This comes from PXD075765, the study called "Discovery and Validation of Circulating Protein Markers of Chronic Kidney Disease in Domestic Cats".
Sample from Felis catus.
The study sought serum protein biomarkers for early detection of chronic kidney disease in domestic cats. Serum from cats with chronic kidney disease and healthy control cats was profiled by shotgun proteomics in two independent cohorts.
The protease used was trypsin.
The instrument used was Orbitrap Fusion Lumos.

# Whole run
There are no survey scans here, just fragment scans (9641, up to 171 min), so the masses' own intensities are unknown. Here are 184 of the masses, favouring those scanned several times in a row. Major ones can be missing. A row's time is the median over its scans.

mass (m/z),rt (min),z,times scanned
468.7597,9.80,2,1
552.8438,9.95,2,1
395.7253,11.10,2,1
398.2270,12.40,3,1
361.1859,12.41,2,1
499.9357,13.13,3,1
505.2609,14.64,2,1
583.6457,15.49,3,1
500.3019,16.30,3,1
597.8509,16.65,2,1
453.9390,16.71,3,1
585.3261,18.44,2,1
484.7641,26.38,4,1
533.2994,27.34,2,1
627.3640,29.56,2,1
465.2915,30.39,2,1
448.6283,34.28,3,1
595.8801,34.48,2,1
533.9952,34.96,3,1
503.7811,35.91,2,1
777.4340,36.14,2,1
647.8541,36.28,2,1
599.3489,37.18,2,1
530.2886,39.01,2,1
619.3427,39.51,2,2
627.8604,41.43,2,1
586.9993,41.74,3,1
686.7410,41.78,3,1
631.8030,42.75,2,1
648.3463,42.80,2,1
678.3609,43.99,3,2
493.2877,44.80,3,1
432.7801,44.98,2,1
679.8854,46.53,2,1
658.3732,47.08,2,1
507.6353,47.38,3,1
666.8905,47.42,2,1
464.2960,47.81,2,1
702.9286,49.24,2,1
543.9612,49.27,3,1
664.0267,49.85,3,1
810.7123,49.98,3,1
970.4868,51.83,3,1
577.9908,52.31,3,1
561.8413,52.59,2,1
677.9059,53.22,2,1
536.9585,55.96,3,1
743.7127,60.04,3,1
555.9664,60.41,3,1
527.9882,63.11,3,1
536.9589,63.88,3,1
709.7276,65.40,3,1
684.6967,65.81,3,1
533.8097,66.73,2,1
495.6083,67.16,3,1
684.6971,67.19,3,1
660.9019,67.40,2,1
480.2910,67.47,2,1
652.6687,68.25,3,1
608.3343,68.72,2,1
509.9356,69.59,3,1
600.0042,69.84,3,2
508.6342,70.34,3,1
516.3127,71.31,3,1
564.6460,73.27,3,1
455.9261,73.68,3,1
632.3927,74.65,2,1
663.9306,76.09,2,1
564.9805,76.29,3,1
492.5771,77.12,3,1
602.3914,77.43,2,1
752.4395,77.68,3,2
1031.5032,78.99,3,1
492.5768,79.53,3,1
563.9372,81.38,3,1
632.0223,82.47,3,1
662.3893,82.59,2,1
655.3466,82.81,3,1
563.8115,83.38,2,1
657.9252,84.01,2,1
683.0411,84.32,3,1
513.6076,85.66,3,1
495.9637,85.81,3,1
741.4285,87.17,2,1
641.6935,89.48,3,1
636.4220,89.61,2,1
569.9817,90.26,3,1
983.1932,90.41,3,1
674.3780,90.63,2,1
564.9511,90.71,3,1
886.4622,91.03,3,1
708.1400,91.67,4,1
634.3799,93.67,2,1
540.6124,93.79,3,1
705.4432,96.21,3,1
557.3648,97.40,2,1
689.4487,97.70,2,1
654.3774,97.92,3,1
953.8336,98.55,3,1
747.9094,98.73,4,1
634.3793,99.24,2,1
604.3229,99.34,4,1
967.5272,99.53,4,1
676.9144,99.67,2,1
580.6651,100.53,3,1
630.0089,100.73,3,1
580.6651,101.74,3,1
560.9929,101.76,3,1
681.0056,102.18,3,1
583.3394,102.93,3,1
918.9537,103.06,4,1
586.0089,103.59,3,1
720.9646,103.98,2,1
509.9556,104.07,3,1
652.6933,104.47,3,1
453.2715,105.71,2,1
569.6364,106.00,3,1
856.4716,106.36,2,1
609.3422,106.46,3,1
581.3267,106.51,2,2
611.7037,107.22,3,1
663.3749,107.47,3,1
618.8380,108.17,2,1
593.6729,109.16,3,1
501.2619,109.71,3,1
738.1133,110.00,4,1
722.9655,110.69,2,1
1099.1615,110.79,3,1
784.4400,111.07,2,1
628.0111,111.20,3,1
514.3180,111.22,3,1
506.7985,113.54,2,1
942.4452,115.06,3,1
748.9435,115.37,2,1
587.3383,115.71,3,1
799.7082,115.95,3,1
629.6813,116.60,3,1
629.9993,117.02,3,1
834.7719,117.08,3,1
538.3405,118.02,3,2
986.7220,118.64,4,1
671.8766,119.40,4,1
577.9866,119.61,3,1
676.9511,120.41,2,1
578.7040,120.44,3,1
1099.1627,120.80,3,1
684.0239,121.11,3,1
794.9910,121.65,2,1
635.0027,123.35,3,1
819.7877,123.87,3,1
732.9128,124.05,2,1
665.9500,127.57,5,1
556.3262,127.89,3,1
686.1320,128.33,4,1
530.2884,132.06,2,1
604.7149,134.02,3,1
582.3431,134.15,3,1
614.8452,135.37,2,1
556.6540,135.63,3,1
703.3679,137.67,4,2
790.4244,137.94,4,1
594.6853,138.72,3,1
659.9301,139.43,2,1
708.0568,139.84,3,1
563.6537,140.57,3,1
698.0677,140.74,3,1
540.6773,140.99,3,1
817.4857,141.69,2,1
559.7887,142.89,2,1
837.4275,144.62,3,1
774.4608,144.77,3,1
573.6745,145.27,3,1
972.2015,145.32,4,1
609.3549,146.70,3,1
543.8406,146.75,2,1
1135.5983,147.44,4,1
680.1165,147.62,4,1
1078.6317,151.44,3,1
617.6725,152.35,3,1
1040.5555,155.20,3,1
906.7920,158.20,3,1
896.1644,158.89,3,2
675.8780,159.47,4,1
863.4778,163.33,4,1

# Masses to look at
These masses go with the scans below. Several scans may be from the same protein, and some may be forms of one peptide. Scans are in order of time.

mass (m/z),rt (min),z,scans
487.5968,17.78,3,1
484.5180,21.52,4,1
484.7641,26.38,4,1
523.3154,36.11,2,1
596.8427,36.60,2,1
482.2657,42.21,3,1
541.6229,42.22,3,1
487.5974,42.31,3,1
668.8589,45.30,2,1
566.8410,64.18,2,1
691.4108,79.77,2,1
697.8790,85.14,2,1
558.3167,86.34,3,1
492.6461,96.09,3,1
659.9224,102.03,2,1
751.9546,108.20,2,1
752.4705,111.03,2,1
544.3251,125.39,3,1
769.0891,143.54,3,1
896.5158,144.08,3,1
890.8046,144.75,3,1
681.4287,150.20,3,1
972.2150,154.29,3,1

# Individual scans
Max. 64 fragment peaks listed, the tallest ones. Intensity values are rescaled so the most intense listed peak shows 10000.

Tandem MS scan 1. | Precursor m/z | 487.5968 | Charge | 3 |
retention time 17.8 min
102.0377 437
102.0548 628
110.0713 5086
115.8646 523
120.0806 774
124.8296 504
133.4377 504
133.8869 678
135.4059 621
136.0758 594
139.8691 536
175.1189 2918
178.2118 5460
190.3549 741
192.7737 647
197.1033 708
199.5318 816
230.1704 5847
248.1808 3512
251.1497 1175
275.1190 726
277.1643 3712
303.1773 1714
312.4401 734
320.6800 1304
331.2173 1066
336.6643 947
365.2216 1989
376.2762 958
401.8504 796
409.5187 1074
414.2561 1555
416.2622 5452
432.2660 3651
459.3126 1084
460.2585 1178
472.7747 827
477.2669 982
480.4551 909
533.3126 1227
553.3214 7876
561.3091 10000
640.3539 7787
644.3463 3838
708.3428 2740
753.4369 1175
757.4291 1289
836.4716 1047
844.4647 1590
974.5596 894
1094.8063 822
Top hit: (+229.16)-TTEM(+15.99)LSHLQR
ID confidence: confident, 99%
Lower-ranked matches: none
Marked peaks: 175.1189 y1; 303.1773 y2; 416.2622 y3; 553.3214 y4; 277.1643 y4++; 640.3539 y5; 320.6800 y5++; 753.4369 y6; 331.2173 b1; 432.2660 b2; 561.3091 b3; 708.3428 b4; 836.4716 y7-CH4SO; 414.2561 b2-H2O; 644.3463 b4-CH4SO; 757.4291 b5-CH4SO; 844.4647 b6-CH4SO; 533.3126 a3; 251.1497 int HL; 102.0548 immonium E; 110.0713 immonium H; 230.1704 intact tag

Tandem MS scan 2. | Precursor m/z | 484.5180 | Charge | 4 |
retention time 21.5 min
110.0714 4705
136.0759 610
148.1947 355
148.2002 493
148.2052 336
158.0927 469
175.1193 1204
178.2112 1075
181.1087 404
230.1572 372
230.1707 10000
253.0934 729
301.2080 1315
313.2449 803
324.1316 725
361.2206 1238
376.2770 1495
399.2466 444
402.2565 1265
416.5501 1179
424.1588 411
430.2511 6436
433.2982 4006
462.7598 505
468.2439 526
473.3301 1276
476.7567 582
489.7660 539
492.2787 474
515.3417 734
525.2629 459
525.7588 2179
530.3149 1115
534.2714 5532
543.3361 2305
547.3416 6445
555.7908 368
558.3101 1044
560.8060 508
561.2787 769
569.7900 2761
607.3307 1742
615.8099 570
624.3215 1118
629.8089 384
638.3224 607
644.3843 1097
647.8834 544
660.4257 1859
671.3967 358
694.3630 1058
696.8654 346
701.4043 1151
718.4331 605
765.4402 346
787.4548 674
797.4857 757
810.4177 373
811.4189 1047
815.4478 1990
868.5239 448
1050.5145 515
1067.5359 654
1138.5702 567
Top hit: (+229.16)-AEITGNHDAHLNGK(+229.16)
ID confidence: confident, 99%
Lower-ranked matches: none
Marked peaks: 376.2770 y1; 433.2982 y2; 547.3416 y3; 660.4257 y4; 797.4857 y5; 399.2466 y5++; 868.5239 y6; 492.2787 y7++; 560.8060 y8++; 696.8654 y11++; 301.2080 b1; 430.2511 b2; 543.3361 b3; 644.3843 b4; 701.4043 b5; 815.4478 b6; 476.7567 b7++; 1067.5359 b8; 534.2714 b8++; 1138.5702 b9; 569.7900 b9++; 638.3224 b10++; 530.3149 y3-NH3; 468.2439 b7-NH3++; 1050.5145 b8-NH3; 525.2629 b8-H2O++; 525.7588 b8-NH3++; 561.2787 b9-NH3++; 629.8089 b10-NH3++; 402.2565 a2; 515.3417 a3; 787.4548 a6; 253.0934 int HD; 324.1316 int HDA; 424.1588 int GNHD; 110.0714 immonium H; 230.1707 intact tag

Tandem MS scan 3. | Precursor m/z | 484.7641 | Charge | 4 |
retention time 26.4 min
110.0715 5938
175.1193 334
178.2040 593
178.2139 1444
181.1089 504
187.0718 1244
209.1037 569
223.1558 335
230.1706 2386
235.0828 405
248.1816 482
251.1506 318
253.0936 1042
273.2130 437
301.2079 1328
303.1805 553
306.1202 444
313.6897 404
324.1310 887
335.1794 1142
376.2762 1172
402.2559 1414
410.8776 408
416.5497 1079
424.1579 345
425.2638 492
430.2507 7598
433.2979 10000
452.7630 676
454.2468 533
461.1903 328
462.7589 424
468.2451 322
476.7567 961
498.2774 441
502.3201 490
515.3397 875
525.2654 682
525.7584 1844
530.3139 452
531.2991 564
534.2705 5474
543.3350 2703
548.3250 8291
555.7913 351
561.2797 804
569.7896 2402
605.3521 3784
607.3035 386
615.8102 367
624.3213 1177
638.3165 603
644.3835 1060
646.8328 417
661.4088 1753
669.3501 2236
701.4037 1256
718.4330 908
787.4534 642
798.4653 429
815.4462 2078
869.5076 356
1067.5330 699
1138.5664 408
Against scan 2, this peptide measures about 0.98 Da heavier. The peaks in common include that scan's b7++, b8, b8++, b9, b9++, b10++, y1 and y2. Moved by the same mass: that scan's y3 to 548.3250, y4 to 661.4088, y5 to 798.4653, y6 to 869.5076.
Top hit: (+229.16)-AEITGNHDAHLN(+0.98)GK(+229.16)
ID confidence: confident, 99%
Lower-ranked matches: none
Marked peaks: 376.2762 y1; 433.2979 y2; 548.3250 y3; 661.4088 y4; 798.4653 y5; 869.5076 y6; 646.8328 y10++; 301.2079 b1; 430.2507 b2; 543.3350 b3; 644.3835 b4; 701.4037 b5; 815.4462 b6; 476.7567 b7++; 1067.5330 b8; 534.2705 b8++; 1138.5664 b9; 569.7896 b9++; 638.3165 b10++; 530.3139 y3-H2O; 531.2991 y3-NH3; 468.2451 b7-NH3++; 525.2654 b8-H2O++; 525.7584 b8-NH3++; 561.2797 b9-NH3++; 273.2130 a1; 402.2559 a2; 515.3397 a3; 787.4534 a6; 181.1089 int AH-CO; 187.0718 int DA; 209.1037 int AH; 223.1558 int HL-CO; 251.1506 int HL; 253.0936 int HD; 324.1310 int HDA; 424.1579 int GNHD; 461.1903 int HDAH; 110.0715 immonium H; 230.1706 intact tag

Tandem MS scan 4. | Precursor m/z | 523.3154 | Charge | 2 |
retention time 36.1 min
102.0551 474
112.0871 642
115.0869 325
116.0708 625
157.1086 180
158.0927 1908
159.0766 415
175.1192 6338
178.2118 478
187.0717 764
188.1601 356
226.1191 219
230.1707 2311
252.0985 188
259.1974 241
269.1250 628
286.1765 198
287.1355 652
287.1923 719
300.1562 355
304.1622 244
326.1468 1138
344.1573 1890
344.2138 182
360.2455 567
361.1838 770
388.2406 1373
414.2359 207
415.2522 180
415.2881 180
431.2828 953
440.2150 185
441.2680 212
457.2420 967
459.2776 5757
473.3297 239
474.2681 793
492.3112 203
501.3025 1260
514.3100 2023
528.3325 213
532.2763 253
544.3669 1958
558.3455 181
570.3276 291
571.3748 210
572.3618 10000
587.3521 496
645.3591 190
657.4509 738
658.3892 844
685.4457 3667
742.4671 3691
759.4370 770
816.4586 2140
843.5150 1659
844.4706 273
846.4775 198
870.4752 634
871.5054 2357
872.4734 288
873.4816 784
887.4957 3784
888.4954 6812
Top hit: (+229.16)-GTALLGER
ID confidence: confident, 99%
Lower-ranked matches: none
Marked peaks: 175.1192 y1; 304.1622 y2; 361.1838 y3; 474.2681 y4; 587.3521 y5; 658.3892 y6; 759.4370 y7; 287.1923 b1; 388.2406 b2; 459.2776 b3; 572.3618 b4; 685.4457 b5; 742.4671 b6; 871.5054 b7; 157.1086 y1-H2O; 158.0927 y1-NH3; 287.1355 y2-NH3; 344.1573 y3-NH3; 457.2420 y4-NH3; 570.3276 y5-NH3; 441.2680 b3-H2O; 259.1974 a1; 360.2455 a2; 431.2828 a3; 544.3669 a4; 657.4509 a5; 843.5150 a7; 514.3100 parent-H2O++; 159.0766 int GE-CO; 187.0717 int GE; 286.1765 int TAL; 300.1562 int LGE; 102.0551 immonium E; 112.0871 immonium R-NH3; 230.1707 intact tag

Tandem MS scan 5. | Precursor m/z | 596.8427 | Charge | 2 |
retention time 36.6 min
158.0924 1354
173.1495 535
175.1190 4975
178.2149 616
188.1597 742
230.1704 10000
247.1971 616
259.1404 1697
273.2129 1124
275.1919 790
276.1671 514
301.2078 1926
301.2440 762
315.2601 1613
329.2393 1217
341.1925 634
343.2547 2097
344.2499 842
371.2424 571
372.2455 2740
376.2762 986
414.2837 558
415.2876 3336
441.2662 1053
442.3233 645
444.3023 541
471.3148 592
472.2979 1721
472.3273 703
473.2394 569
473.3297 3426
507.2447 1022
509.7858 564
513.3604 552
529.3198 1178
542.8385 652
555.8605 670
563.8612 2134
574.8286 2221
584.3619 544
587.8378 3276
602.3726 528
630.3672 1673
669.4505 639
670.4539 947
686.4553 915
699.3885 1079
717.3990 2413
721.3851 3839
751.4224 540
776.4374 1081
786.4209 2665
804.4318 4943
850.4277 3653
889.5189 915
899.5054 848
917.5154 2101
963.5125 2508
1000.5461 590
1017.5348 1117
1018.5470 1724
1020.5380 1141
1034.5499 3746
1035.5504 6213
Top hit: (+229.16)-LEGTSSLTR
ID confidence: confident, 99%
Lower-ranked matches: none
Marked peaks: 175.1190 y1; 276.1671 y2; 721.3851 y7; 850.4277 y8; 343.2547 b1; 472.2979 b2; 529.3198 b3; 630.3672 b4; 717.3990 b5; 804.4318 b6; 917.5154 b7; 158.0924 y1-NH3; 259.1404 y2-NH3; 371.2424 y3-H2O; 699.3885 b5-H2O; 786.4209 b6-H2O; 899.5054 b7-H2O; 1000.5461 b8-H2O; 315.2601 a1; 444.3023 a2; 602.3726 a4; 776.4374 a6; 889.5189 a7; 587.8378 parent-H2O++; 230.1704 intact tag

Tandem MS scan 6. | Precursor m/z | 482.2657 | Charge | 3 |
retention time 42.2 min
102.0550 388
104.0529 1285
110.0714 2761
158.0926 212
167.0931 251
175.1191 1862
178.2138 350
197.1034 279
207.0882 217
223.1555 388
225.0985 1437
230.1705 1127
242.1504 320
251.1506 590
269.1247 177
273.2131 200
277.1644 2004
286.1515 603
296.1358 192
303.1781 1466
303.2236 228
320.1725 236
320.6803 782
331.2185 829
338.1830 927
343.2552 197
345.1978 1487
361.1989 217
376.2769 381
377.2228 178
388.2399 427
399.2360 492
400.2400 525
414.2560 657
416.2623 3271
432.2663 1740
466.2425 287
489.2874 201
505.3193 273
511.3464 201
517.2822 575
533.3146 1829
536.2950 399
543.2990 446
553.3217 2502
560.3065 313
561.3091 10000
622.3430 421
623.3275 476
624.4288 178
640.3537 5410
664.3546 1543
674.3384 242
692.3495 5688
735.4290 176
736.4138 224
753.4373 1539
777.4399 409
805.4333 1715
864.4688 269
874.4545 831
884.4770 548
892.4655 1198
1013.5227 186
Compared with scan 1, the neutral mass is about 15.99 Da lighter. Recurring here: that scan's y1, y2, y3, y4, y4++, y5, y5++ and y6. Moved by the same mass: that scan's b4 to 692.3495.
Top hit: (+229.16)-TTEMLSHLQR
ID confidence: confident, 99%
Lower-ranked matches: none
Marked peaks: 175.1191 y1; 303.1781 y2; 416.2623 y3; 553.3217 y4; 277.1644 y4++; 640.3537 y5; 320.6803 y5++; 753.4373 y6; 377.2228 y6++; 884.4770 y7; 1013.5227 y8; 331.2185 b1; 432.2663 b2; 561.3091 b3; 692.3495 b4; 805.4333 b5; 892.4655 b6; 158.0926 y1-NH3; 286.1515 y2-NH3; 399.2360 y3-NH3; 536.2950 y4-NH3; 622.3430 y5-H2O; 623.3275 y5-NH3; 735.4290 y6-H2O; 736.4138 y6-NH3; 414.2560 b2-H2O; 543.2990 b3-H2O; 674.3384 b4-H2O; 874.4545 b6-H2O; 303.2236 a1; 533.3146 a3; 664.3546 a4; 777.4399 a5; 864.4688 a6; 197.1034 int SH-CO; 207.0882 int SH-H2O; 223.1555 int HL-CO; 225.0985 int SH; 242.1504 int LQ; 251.1506 int HL; 320.1725 int LSH-H2O; 338.1830 int LSH; 466.2425 int SHLQ; 102.0550 immonium E; 104.0529 immonium M; 110.0714 immonium H; 230.1705 intact tag

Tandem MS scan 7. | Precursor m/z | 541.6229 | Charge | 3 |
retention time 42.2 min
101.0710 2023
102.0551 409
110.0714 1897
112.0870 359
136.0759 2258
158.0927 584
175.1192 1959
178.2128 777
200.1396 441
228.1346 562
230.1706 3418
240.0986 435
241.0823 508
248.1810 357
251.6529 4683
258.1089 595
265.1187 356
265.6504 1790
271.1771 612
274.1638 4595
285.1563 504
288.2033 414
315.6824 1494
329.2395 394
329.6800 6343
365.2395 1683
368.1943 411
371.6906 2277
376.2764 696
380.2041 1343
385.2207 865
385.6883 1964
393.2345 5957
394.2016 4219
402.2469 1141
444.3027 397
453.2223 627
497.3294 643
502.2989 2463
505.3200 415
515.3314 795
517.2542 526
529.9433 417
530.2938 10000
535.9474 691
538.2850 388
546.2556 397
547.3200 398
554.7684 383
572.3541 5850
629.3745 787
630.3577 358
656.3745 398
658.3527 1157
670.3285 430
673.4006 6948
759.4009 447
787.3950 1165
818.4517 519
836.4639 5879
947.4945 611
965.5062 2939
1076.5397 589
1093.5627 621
Top hit: (+229.16)-YHQEYTGLNLR
ID confidence: confident, 99%
Lower-ranked matches: none
Marked peaks: 175.1192 y1; 288.2033 y2; 402.2469 y3; 515.3314 y4; 572.3541 y5; 673.4006 y6; 836.4639 y7; 965.5062 y8; 1093.5627 y9; 393.2345 b1; 530.2938 b2; 265.6504 b2++; 658.3527 b3; 329.6800 b3++; 787.3950 b4; 394.2016 b4++; 554.7684 b7++; 158.0927 y1-NH3; 271.1771 y2-NH3; 385.2207 y3-NH3; 656.3745 y6-NH3; 818.4517 y7-H2O; 947.4945 y8-H2O; 1076.5397 y9-NH3; 538.2850 y9-H2O++; 385.6883 b4-NH3++; 517.2542 b6-H2O++; 546.2556 b7-NH3++; 365.2395 a1; 502.2989 a2; 630.3577 a3; 759.4009 a4; 535.9474 parent-NH3+++; 200.1396 int LN-CO; 228.1346 int LN; 240.0986 int QE-H2O; 258.1089 int QE; 265.1187 int YT; 285.1563 int GLN; 101.0710 immonium Q; 102.0551 immonium E; 110.0714 immonium H; 112.0870 immonium R-NH3; 136.0759 immonium Y; 230.1706 intact tag

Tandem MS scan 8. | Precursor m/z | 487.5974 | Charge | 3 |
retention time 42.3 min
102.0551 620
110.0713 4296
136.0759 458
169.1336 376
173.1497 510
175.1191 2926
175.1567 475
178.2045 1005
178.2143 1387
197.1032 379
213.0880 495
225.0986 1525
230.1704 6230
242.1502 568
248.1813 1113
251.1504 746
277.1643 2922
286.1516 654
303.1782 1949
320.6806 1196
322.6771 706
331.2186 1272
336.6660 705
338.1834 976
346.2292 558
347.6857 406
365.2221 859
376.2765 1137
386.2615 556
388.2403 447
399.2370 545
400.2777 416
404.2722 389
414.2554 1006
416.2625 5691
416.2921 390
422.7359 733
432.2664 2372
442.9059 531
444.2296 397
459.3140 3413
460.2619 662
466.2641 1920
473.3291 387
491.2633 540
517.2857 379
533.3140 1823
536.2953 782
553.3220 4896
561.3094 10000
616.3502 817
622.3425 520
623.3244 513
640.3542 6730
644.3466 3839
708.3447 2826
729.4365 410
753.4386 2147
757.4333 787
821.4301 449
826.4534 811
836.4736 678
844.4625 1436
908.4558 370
Same precursor as scan 1, but 25 min later. The peaks in common include scan 1's y1, y2, y3, y4, y4++, y5, y5++ and y6.
Top hit: (+229.16)-TTEM(+15.99)LSHLQR
ID confidence: confident, 99%
Lower-ranked matches: none
Marked peaks: 175.1191 y1; 303.1782 y2; 416.2625 y3; 553.3220 y4; 277.1643 y4++; 640.3542 y5; 320.6806 y5++; 753.4386 y6; 331.2186 b1; 432.2664 b2; 561.3094 b3; 708.3447 b4; 821.4301 b5; 908.4558 b6; 286.1516 y2-NH3; 399.2370 y3-NH3; 536.2953 y4-NH3; 622.3425 y5-H2O; 623.3244 y5-NH3; 836.4736 y7-CH4SO; 414.2554 b2-H2O; 644.3466 b4-CH4SO; 757.4333 b5-CH4SO; 844.4625 b6-CH4SO; 404.2722 a2; 533.3140 a3; 466.2641 parent-CH4SO+++; 197.1032 int SH-CO; 225.0986 int SH; 242.1502 int LQ; 251.1504 int HL; 338.1834 int LSH; 102.0551 immonium E; 110.0713 immonium H; 230.1704 intact tag

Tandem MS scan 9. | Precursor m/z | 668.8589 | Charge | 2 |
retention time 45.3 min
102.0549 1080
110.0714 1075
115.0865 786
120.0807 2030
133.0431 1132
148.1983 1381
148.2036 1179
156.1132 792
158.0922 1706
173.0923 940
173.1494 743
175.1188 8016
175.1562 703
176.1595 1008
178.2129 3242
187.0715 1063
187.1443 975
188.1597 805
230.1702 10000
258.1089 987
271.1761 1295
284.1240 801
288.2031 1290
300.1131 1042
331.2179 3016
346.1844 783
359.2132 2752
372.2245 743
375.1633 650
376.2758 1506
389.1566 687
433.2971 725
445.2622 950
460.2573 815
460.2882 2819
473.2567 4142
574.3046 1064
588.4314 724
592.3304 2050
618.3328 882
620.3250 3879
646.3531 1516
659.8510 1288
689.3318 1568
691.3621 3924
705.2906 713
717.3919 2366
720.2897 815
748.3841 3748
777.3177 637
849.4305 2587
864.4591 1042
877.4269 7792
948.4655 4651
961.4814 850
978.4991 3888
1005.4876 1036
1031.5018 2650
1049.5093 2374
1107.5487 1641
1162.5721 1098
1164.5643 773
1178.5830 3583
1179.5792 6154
Top hit: (+229.16)-ENFAGEATIR
ID confidence: confident, 99%
Lower-ranked matches: none
Marked peaks: 175.1188 y1; 288.2031 y2; 460.2882 y4; 646.3531 y6; 717.3919 y7; 864.4591 y8; 978.4991 y9; 359.2132 b1; 473.2567 b2; 620.3250 b3; 691.3621 b4; 748.3841 b5; 877.4269 b6; 948.4655 b7; 1049.5093 b8; 158.0922 y1-NH3; 271.1761 y2-NH3; 372.2245 y3-NH3; 961.4814 y9-NH3; 1031.5018 b8-H2O; 331.2179 a1; 445.2622 a2; 592.3304 a3; 849.4305 a6; 659.8510 parent-H2O++; 173.0923 int AT; 187.0715 int GE; 258.1089 int AGE; 102.0549 immonium E; 120.0807 immonium F; 230.1702 intact tag

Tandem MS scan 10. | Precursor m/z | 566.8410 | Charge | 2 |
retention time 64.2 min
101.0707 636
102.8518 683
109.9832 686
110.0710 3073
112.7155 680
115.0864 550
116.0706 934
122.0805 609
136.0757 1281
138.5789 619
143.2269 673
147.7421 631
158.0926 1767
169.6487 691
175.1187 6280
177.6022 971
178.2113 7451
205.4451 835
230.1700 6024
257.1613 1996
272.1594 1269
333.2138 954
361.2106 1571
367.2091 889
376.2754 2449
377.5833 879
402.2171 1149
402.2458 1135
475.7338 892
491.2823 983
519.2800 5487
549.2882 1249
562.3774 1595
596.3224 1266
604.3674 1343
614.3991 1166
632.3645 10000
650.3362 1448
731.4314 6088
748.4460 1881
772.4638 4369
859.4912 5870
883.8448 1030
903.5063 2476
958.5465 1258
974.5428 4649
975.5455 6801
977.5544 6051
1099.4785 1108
Top hit: (+229.16)-MSALVQVR
ID confidence: fairly confident, 85%
Lower-ranked matches: none
Marked peaks: 175.1187 y1; 402.2458 y3; 614.3991 y5; 772.4638 y7; 361.2106 b1; 519.2800 b3; 632.3645 b4; 731.4314 b5; 859.4912 b6; 158.0926 y1-NH3; 257.1613 y2-NH3; 333.2138 a1; 491.2823 a3; 604.3674 a4; 272.1594 int SAL; 101.0707 immonium Q; 230.1700 intact tag

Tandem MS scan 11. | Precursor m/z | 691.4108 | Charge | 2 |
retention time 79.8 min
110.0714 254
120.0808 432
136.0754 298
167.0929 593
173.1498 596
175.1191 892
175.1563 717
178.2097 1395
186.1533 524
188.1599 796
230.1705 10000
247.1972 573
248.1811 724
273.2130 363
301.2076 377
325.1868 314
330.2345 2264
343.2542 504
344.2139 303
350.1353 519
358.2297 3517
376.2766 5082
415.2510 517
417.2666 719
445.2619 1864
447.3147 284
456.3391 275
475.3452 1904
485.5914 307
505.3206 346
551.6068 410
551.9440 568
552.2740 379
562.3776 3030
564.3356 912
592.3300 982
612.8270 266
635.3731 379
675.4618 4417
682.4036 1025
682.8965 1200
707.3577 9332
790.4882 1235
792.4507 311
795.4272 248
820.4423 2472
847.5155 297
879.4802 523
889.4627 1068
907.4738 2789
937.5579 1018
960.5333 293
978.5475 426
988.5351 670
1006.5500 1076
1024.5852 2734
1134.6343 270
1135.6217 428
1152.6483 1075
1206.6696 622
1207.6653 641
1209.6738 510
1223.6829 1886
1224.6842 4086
Top hit: (+229.16)-QSFDLSVK(+229.16)
ID confidence: confident, 99%
Lower-ranked matches: none
Marked peaks: 376.2766 y1; 475.3452 y2; 562.3776 y3; 675.4618 y4; 790.4882 y5; 937.5579 y6; 1024.5852 y7; 358.2297 b1; 445.2619 b2; 592.3300 b3; 707.3577 b4; 820.4423 b5; 907.4738 b6; 1006.5500 b7; 889.4627 b6-H2O; 988.5351 b7-H2O; 330.2345 a1; 417.2666 a2; 564.3356 a3; 792.4507 a5; 879.4802 a6; 978.5475 a7; 682.4036 parent-H2O++; 682.8965 parent-NH3++; 350.1353 int SFD; 120.0808 immonium F; 230.1705 intact tag

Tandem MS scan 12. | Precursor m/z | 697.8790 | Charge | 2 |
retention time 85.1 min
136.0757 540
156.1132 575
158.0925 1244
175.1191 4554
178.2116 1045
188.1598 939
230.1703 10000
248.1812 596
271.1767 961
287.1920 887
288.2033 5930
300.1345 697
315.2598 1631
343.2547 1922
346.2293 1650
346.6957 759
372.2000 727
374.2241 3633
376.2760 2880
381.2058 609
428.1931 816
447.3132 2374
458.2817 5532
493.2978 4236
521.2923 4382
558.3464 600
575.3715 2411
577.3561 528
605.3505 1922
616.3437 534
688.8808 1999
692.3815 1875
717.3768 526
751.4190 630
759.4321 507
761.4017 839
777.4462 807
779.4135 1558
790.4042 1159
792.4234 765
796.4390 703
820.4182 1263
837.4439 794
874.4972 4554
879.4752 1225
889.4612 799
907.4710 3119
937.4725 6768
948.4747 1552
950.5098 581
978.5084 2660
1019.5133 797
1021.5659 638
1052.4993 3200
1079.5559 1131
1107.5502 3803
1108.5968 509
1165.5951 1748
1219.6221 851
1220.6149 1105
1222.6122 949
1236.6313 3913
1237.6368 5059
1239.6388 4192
Top hit: (+229.16)-LDFSSQAELR
ID confidence: confident, 99%
Lower-ranked matches: none
Marked peaks: 175.1191 y1; 288.2033 y2; 616.3437 y5; 790.4042 y7; 937.4725 y8; 1052.4993 y9; 343.2547 b1; 458.2817 b2; 605.3505 b3; 692.3815 b4; 779.4135 b5; 907.4710 b6; 978.5084 b7; 1107.5502 b8; 158.0925 y1-NH3; 271.1767 y2-NH3; 761.4017 b5-H2O; 889.4612 b6-H2O; 315.2598 a1; 577.3561 a3; 751.4190 a5; 879.4752 a6; 950.5098 a7; 1079.5559 a8; 230.1703 intact tag

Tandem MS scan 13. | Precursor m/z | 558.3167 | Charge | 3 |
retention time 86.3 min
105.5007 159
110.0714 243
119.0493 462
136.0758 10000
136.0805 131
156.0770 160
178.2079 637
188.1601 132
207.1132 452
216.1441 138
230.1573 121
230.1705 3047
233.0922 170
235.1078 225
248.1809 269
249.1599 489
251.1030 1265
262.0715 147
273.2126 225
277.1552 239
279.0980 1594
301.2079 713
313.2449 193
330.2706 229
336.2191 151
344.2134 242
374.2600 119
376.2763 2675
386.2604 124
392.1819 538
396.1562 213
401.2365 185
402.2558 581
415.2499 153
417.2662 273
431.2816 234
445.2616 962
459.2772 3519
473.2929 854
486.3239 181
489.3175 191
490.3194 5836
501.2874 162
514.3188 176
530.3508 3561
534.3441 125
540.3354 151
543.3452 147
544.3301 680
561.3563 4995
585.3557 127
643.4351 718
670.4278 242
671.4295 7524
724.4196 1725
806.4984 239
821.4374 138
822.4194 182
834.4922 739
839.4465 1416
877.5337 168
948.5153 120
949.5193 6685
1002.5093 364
Top hit: (+229.16)-ATGVLYDYANK(+229.16)
ID confidence: confident, 99%
Lower-ranked matches: none
Marked peaks: 376.2763 y1; 490.3194 y2; 561.3563 y3; 724.4196 y4; 839.4465 y5; 1002.5093 y6; 301.2079 b1; 402.2558 b2; 459.2772 b3; 671.4295 b5; 834.4922 b6; 949.5193 b7; 473.2929 y2-NH3; 543.3452 y3-H2O; 544.3301 y3-NH3; 821.4374 y5-H2O; 822.4194 y5-NH3; 540.3354 b4-H2O; 273.2126 a1; 374.2600 a2; 431.2816 a3; 643.4351 a5; 806.4984 a6; 207.1132 int YA-CO; 235.1078 int YA; 249.1599 int LY-CO; 251.1030 int YD-CO; 277.1552 int LY; 279.0980 int YD; 392.1819 int LYD; 136.0758 immonium Y; 230.1705 intact tag

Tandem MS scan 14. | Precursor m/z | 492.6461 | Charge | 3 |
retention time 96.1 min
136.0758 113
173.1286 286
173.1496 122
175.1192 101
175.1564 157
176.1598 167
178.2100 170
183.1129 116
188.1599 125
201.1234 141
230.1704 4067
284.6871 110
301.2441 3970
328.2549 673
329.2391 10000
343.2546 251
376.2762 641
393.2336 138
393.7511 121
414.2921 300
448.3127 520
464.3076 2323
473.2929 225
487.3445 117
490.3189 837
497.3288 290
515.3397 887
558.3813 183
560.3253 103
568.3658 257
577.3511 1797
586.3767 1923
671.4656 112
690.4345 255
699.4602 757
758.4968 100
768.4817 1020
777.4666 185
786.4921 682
Top hit: (+229.16)-LATALSLSNK(+229.16)
ID confidence: confident, 99%
Lower-ranked matches: none
Marked peaks: 376.2762 y1; 490.3189 y2; 577.3511 y3; 690.4345 y4; 777.4666 y5; 343.2546 b1; 414.2921 b2; 515.3397 b3; 586.3767 b4; 699.4602 b5; 786.4921 b6; 473.2929 y2-NH3; 560.3253 y3-NH3; 497.3288 b3-H2O; 568.3658 b4-H2O; 768.4817 b6-H2O; 487.3445 a3; 558.3813 a4; 671.4656 a5; 758.4968 a6; 230.1704 intact tag

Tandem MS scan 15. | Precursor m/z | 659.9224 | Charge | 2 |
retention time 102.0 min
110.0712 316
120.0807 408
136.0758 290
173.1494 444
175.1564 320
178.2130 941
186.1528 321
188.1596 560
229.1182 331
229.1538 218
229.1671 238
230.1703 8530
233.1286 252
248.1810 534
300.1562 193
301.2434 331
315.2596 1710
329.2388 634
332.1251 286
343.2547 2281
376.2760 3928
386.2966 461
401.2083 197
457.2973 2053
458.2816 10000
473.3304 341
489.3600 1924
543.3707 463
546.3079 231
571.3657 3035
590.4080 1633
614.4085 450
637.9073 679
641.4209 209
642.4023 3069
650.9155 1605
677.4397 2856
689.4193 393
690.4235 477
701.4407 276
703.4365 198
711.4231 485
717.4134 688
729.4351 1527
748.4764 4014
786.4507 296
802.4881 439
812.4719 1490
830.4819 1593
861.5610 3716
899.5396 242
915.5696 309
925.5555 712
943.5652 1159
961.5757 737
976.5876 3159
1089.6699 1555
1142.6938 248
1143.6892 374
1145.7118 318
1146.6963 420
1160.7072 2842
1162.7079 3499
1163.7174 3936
Top hit: (+229.16)-LDIASTLK(+229.16)
ID confidence: confident, 99%
Lower-ranked matches: none
Marked peaks: 376.2760 y1; 489.3600 y2; 590.4080 y3; 677.4397 y4; 748.4764 y5; 861.5610 y6; 976.5876 y7; 343.2547 b1; 458.2816 b2; 571.3657 b3; 642.4023 b4; 729.4351 b5; 830.4819 b6; 943.5652 b7; 711.4231 b5-H2O; 812.4719 b6-H2O; 925.5555 b7-H2O; 315.2596 a1; 543.3707 a3; 614.4085 a4; 701.4407 a5; 802.4881 a6; 915.5696 a7; 650.9155 parent-H2O++; 229.1182 int DI; 300.1562 int DIA; 230.1703 intact tag

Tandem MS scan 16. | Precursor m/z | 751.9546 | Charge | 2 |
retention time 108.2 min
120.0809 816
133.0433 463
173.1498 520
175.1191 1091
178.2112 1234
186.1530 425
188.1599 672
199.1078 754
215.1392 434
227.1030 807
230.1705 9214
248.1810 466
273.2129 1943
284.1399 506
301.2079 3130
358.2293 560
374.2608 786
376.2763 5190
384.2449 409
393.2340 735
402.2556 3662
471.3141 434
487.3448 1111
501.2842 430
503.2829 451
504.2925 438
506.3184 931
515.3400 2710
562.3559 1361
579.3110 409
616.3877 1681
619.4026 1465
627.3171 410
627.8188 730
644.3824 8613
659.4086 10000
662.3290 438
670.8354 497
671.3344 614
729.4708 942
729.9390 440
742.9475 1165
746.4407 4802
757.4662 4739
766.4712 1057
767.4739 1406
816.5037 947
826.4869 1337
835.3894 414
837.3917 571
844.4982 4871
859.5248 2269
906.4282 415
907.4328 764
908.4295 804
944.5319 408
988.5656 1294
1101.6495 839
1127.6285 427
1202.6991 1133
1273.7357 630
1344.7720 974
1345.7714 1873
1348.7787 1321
Top hit: (+229.16)-ATLELSPWK(+229.16)
ID confidence: confident, 99%
Lower-ranked matches: none
Marked peaks: 376.2763 y1; 562.3559 y2; 659.4086 y3; 746.4407 y4; 859.5248 y5; 988.5656 y6; 1101.6495 y7; 1202.6991 y8; 301.2079 b1; 402.2556 b2; 515.3400 b3; 644.3824 b4; 757.4662 b5; 844.4982 b6; 1127.6285 b8; 384.2449 b2-H2O; 826.4869 b6-H2O; 273.2129 a1; 374.2608 a2; 487.3448 a3; 616.3877 a4; 729.4708 a5; 816.5037 a6; 742.9475 parent-H2O++; 215.1392 int TL; 284.1399 int PW; 230.1705 intact tag

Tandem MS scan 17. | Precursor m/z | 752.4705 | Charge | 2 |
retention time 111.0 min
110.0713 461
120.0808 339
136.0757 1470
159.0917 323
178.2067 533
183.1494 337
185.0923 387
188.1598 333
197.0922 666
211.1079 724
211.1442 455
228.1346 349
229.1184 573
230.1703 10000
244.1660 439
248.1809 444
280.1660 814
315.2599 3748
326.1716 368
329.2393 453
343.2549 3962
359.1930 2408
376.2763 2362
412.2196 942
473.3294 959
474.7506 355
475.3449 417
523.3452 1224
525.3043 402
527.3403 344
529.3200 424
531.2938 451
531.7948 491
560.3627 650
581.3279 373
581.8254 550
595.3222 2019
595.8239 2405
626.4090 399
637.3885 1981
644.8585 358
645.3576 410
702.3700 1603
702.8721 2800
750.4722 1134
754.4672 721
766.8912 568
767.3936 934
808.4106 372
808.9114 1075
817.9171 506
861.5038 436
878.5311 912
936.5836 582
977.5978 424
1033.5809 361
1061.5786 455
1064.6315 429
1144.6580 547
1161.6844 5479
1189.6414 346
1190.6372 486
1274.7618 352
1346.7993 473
Top hit: (+229.16)-IPSVQINFK(+229.16)
ID confidence: confident, 99%
Lower-ranked matches: none
Marked peaks: 376.2763 y1; 523.3452 y2; 637.3885 y3; 750.4722 y4; 878.5311 y5; 977.5978 y6; 1064.6315 y7; 1161.6844 y8; 343.2549 b1; 527.3403 b3; 626.4090 b4; 754.4672 b5; 861.5038 y5-NH3; 1144.6580 y8-NH3; 315.2599 a1; 412.2196 int PSVQ; 525.3043 int PSVQI; 120.0808 immonium F; 230.1703 intact tag

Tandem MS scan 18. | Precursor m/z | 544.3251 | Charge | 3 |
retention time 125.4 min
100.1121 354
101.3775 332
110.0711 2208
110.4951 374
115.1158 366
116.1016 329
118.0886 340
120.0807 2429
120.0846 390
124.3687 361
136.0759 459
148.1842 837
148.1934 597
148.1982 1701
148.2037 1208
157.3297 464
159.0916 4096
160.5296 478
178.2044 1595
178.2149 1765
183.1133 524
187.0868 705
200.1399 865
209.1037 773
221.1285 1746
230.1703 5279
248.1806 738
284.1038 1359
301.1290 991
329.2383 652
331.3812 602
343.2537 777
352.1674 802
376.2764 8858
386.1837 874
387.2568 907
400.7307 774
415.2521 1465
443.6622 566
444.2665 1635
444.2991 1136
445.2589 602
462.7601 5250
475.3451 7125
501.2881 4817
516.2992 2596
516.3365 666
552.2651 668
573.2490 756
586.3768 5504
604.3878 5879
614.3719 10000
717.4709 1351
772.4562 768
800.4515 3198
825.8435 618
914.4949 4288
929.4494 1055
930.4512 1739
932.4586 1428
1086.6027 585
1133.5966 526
Top hit: (+229.16)-VDGIWNLEVK(+229.16)
ID confidence: confident, 99%
Lower-ranked matches: none
Marked peaks: 376.2764 y1; 475.3451 y2; 604.3878 y3; 717.4709 y4; 329.2383 b1; 444.2665 b2; 501.2881 b3; 614.3719 b4; 800.4515 b5; 914.4949 b6; 586.3768 y3-H2O; 772.4562 a5; 301.1290 int WN; 159.0916 immonium W; 230.1703 intact tag

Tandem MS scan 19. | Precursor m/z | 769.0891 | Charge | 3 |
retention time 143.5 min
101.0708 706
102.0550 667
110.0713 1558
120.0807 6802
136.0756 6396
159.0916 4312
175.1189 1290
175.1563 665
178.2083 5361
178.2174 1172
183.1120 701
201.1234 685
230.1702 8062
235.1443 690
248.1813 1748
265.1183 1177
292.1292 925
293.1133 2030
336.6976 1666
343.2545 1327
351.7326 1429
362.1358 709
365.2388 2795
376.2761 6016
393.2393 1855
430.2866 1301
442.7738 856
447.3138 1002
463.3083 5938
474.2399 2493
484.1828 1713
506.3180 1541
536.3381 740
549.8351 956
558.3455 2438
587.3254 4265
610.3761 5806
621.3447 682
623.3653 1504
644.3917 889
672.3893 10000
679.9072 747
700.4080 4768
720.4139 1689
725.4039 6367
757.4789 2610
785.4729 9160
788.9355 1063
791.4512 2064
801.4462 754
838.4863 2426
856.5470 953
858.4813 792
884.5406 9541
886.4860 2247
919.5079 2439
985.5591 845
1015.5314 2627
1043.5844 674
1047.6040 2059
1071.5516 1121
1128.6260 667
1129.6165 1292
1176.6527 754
Top hit: (+229.16)-LSQNLVYESGFLDFSK(+229.16)
ID confidence: confident, 99%
Lower-ranked matches: none
Marked peaks: 376.2761 y1; 463.3083 y2; 610.3761 y3; 725.4039 y4; 838.4863 y5; 985.5591 y6; 1129.6165 y8; 343.2545 b1; 430.2866 b2; 558.3455 b3; 672.3893 b4; 785.4729 b5; 884.5406 b6; 1047.6040 b7; 1176.6527 b8; 644.3917 a4; 757.4789 a5; 856.5470 a6; 265.1183 int YE-CO; 292.1292 int SGF; 293.1133 int YE; 101.0708 immonium Q; 102.0550 immonium E; 120.0807 immonium F; 136.0756 immonium Y; 230.1702 intact tag

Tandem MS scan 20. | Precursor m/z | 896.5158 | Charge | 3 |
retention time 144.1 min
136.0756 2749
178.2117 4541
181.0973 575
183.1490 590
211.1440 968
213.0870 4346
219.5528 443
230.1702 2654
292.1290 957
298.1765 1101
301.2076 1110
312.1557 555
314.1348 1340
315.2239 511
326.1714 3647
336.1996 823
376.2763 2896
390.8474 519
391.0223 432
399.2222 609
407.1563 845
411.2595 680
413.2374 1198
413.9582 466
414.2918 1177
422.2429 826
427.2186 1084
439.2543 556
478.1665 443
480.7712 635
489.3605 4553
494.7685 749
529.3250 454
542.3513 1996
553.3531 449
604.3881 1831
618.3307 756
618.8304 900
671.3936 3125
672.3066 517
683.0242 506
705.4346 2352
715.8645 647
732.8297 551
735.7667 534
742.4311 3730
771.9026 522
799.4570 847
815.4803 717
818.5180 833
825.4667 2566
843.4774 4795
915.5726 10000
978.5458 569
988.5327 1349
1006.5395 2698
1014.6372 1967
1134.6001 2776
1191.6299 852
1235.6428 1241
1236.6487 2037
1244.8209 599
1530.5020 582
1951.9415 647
Top hit: (+229.16)-ALQEATYQTPDIIVPLTDLK(+229.16)
ID confidence: confident, 99%
Lower-ranked matches: none
Marked peaks: 376.2763 y1; 489.3605 y2; 604.3881 y3; 705.4346 y4; 818.5180 y5; 915.5726 y6; 1014.6372 y7; 301.2076 b1; 414.2918 b2; 542.3513 b3; 671.3936 b4; 742.4311 b5; 843.4774 b6; 1006.5395 b7; 1134.6001 b8; 1235.6428 b9; 825.4667 b6-H2O; 988.5327 b7-H2O; 815.4803 a6; 978.5458 a7; 183.1490 int PL-CO; 211.1440 int PL; 213.0870 int PD; 292.1290 int YQ; 314.1348 int TPD; 326.1714 int PDI; 411.2595 int VPLT; 427.2186 int TPDI; 439.2543 int PDII; 136.0756 immonium Y; 230.1702 intact tag

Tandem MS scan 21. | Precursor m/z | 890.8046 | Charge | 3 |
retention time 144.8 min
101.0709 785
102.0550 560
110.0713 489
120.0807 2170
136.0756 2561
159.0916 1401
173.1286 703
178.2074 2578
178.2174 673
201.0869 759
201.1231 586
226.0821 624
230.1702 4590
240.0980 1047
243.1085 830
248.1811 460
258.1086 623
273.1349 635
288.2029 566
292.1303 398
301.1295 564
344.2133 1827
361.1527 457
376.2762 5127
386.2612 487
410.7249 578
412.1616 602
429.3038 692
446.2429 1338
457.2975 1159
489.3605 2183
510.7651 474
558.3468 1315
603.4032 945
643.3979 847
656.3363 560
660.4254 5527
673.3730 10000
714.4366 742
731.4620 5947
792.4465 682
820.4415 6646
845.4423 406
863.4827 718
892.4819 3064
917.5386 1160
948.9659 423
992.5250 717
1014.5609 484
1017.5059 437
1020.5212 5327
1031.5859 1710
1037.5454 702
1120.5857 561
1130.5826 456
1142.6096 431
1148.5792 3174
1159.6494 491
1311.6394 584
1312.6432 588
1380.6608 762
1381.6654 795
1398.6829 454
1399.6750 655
Top hit: (+229.16)-NLTDFAEQYSLQNWAGNLK(+229.16)
ID confidence: confident, 99%
Lower-ranked matches: none
Marked peaks: 376.2762 y1; 489.3605 y2; 603.4032 y3; 660.4254 y4; 731.4620 y5; 917.5386 y6; 1031.5859 y7; 1159.6494 y8; 344.2133 b1; 457.2975 b2; 558.3468 b3; 673.3730 b4; 820.4415 b5; 1020.5212 b7; 1148.5792 b8; 1311.6394 b9; 1398.6829 b10; 643.3979 y4-NH3; 714.4366 y5-NH3; 1014.5609 y7-NH3; 1142.6096 y8-NH3; 1380.6608 b10-H2O; 429.3038 a2; 792.4465 a5; 992.5250 a7; 1120.5857 a8; 173.1286 int SL-CO; 201.0869 int AE; 201.1231 int SL; 240.0980 int EQ-H2O; 243.1085 int QN; 258.1086 int EQ; 273.1349 int NW-CO; 292.1303 int QY; 301.1295 int NW; 101.0709 immonium Q; 102.0550 immonium E; 120.0807 immonium F; 136.0756 immonium Y; 159.0916 immonium W; 230.1702 intact tag; 1312.6432 b9 M+1; 1381.6654 b10-H2O M+1; 1399.6750 b10 M+1

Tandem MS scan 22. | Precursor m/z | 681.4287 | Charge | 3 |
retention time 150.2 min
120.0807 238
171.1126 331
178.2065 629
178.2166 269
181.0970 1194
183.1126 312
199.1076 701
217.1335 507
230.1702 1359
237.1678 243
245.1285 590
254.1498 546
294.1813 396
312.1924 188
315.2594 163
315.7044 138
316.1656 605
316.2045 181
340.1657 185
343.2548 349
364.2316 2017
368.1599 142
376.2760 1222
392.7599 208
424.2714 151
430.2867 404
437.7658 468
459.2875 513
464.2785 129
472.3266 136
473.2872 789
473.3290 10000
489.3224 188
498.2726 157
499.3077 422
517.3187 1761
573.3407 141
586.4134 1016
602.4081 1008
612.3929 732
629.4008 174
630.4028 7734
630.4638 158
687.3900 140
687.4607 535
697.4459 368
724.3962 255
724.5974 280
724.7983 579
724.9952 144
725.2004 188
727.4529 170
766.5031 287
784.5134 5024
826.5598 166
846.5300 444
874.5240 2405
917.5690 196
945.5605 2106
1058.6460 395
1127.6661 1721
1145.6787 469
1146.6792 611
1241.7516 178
Top hit: (+229.16)-LSSLPFALSIPTLPK(+229.16)
ID confidence: confident, 99%
Lower-ranked matches: none
Marked peaks: 376.2760 y1; 473.3290 y2; 237.1678 y2++; 586.4134 y3; 687.4607 y4; 784.5134 y5; 392.7599 y5++; 343.2548 b1; 430.2867 b2; 517.3187 b3; 630.4028 b4; 727.4529 b5; 874.5240 b6; 945.5605 b7; 1058.6460 b8; 1145.6787 b9; 766.5031 y5-H2O; 499.3077 b3-H2O; 612.3929 b4-H2O; 1127.6661 b9-H2O; 315.2594 a1; 489.3224 a3; 602.4081 a4; 846.5300 a6; 917.5690 a7; 171.1126 int PT-CO; 181.0970 int PT-H2O; 199.1076 int PT; 217.1335 int PF-CO; 245.1285 int PF; 294.1813 int IPT-H2O; 312.1924 int IPT; 316.1656 int PFA; 120.0807 immonium F; 230.1702 intact tag; 1146.6792 b9 M+1

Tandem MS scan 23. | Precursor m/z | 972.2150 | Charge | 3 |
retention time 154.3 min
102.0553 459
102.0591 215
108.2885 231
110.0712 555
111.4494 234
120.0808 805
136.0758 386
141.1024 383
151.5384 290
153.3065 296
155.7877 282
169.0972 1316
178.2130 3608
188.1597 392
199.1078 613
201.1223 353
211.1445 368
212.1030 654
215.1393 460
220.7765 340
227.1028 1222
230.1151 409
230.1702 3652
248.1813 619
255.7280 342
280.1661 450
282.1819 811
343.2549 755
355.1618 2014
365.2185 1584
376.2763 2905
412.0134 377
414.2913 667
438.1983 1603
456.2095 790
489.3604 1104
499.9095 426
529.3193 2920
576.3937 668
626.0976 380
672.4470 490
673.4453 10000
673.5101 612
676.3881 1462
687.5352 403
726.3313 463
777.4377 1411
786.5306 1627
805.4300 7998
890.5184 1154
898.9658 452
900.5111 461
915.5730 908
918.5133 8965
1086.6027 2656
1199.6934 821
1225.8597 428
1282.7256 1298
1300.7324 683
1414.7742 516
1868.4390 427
Top hit: (+229.16)-IADFELPAITMPEQTIEIPSIK(+229.16)
ID confidence: confident, 99%
Lower-ranked matches: none
Marked peaks: 376.2763 y1; 489.3604 y2; 576.3937 y3; 673.4453 y4; 786.5306 y5; 915.5730 y6; 343.2549 b1; 414.2913 b2; 529.3193 b3; 676.3881 b4; 805.4300 b5; 918.5133 b6; 1086.6027 b8; 1199.6934 b9; 1300.7324 b10; 900.5111 b6-H2O; 1282.7256 b10-H2O; 777.4377 a5; 890.5184 a6; 141.1024 int PA-CO; 169.0972 int PA; 199.1078 int PE-CO; 201.1223 int SI; 211.1445 int LP; 212.1030 int QT-H2O; 215.1393 int IT; 227.1028 int PE; 230.1151 int QT; 282.1819 int LPA; 355.1618 int PEQ; 456.2095 int PEQT; 102.0553 immonium E; 120.0808 immonium F; 230.1702 intact tag

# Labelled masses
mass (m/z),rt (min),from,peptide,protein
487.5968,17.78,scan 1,(+229.16)-TTEM(+15.99)LSHLQR,APOB
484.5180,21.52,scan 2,(+229.16)-AEITGNHDAHLNGK(+229.16),APOB
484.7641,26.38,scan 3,(+229.16)-AEITGNHDAHLN(+0.98)GK(+229.16),APOB
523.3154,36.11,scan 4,(+229.16)-GTALLGER,APOB
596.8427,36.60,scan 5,(+229.16)-LEGTSSLTR,APOB
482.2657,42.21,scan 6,(+229.16)-TTEMLSHLQR,APOB
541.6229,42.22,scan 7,(+229.16)-YHQEYTGLNLR,APOB
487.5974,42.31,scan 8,(+229.16)-TTEM(+15.99)LSHLQR,APOB
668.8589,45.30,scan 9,(+229.16)-ENFAGEATIR,APOB
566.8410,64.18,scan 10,(+229.16)-MSALVQVR,APOB
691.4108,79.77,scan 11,(+229.16)-QSFDLSVK(+229.16),APOB
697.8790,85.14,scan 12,(+229.16)-LDFSSQAELR,APOB
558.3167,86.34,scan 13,(+229.16)-ATGVLYDYANK(+229.16),APOB
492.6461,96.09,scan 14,(+229.16)-LATALSLSNK(+229.16),APOB
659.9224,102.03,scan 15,(+229.16)-LDIASTLK(+229.16),APOB
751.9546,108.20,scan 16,(+229.16)-ATLELSPWK(+229.16),APOB
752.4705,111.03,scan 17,(+229.16)-IPSVQINFK(+229.16),APOB
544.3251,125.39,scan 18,(+229.16)-VDGIWNLEVK(+229.16),APOB
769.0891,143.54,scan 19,(+229.16)-LSQNLVYESGFLDFSK(+229.16),APOB
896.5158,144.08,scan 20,(+229.16)-ALQEATYQTPDIIVPLTDLK(+229.16),APOB
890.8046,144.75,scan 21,(+229.16)-NLTDFAEQYSLQNWAGNLK(+229.16),APOB
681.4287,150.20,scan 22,(+229.16)-LSSLPFALSIPTLPK(+229.16),APOB
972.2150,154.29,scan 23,(+229.16)-IADFELPAITMPEQTIEIPSIK(+229.16),APOB

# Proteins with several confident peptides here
- Scans 1, 2, 3, 4, 5, 6, 7, 8, 9, 10, 11, 12, 13, 14, 15, 16, 17, 18, 19, 20, 21, 22 and 23: 20 peptides of Vitellogenin domain-containing protein (APOB, A0ABI7X5H2). These scans cover residues 2555-2573, 2601-2629, 2893-2902, 2965-2980, 3001-3008, 3010-3023, 3162-3169, 3251-3259, 3265-3274, 3408-3427, 3457-3473, 3529-3536, 3644-3658, 3717-3738, 3947-3968 and 4172-4181 of its 4441 residues.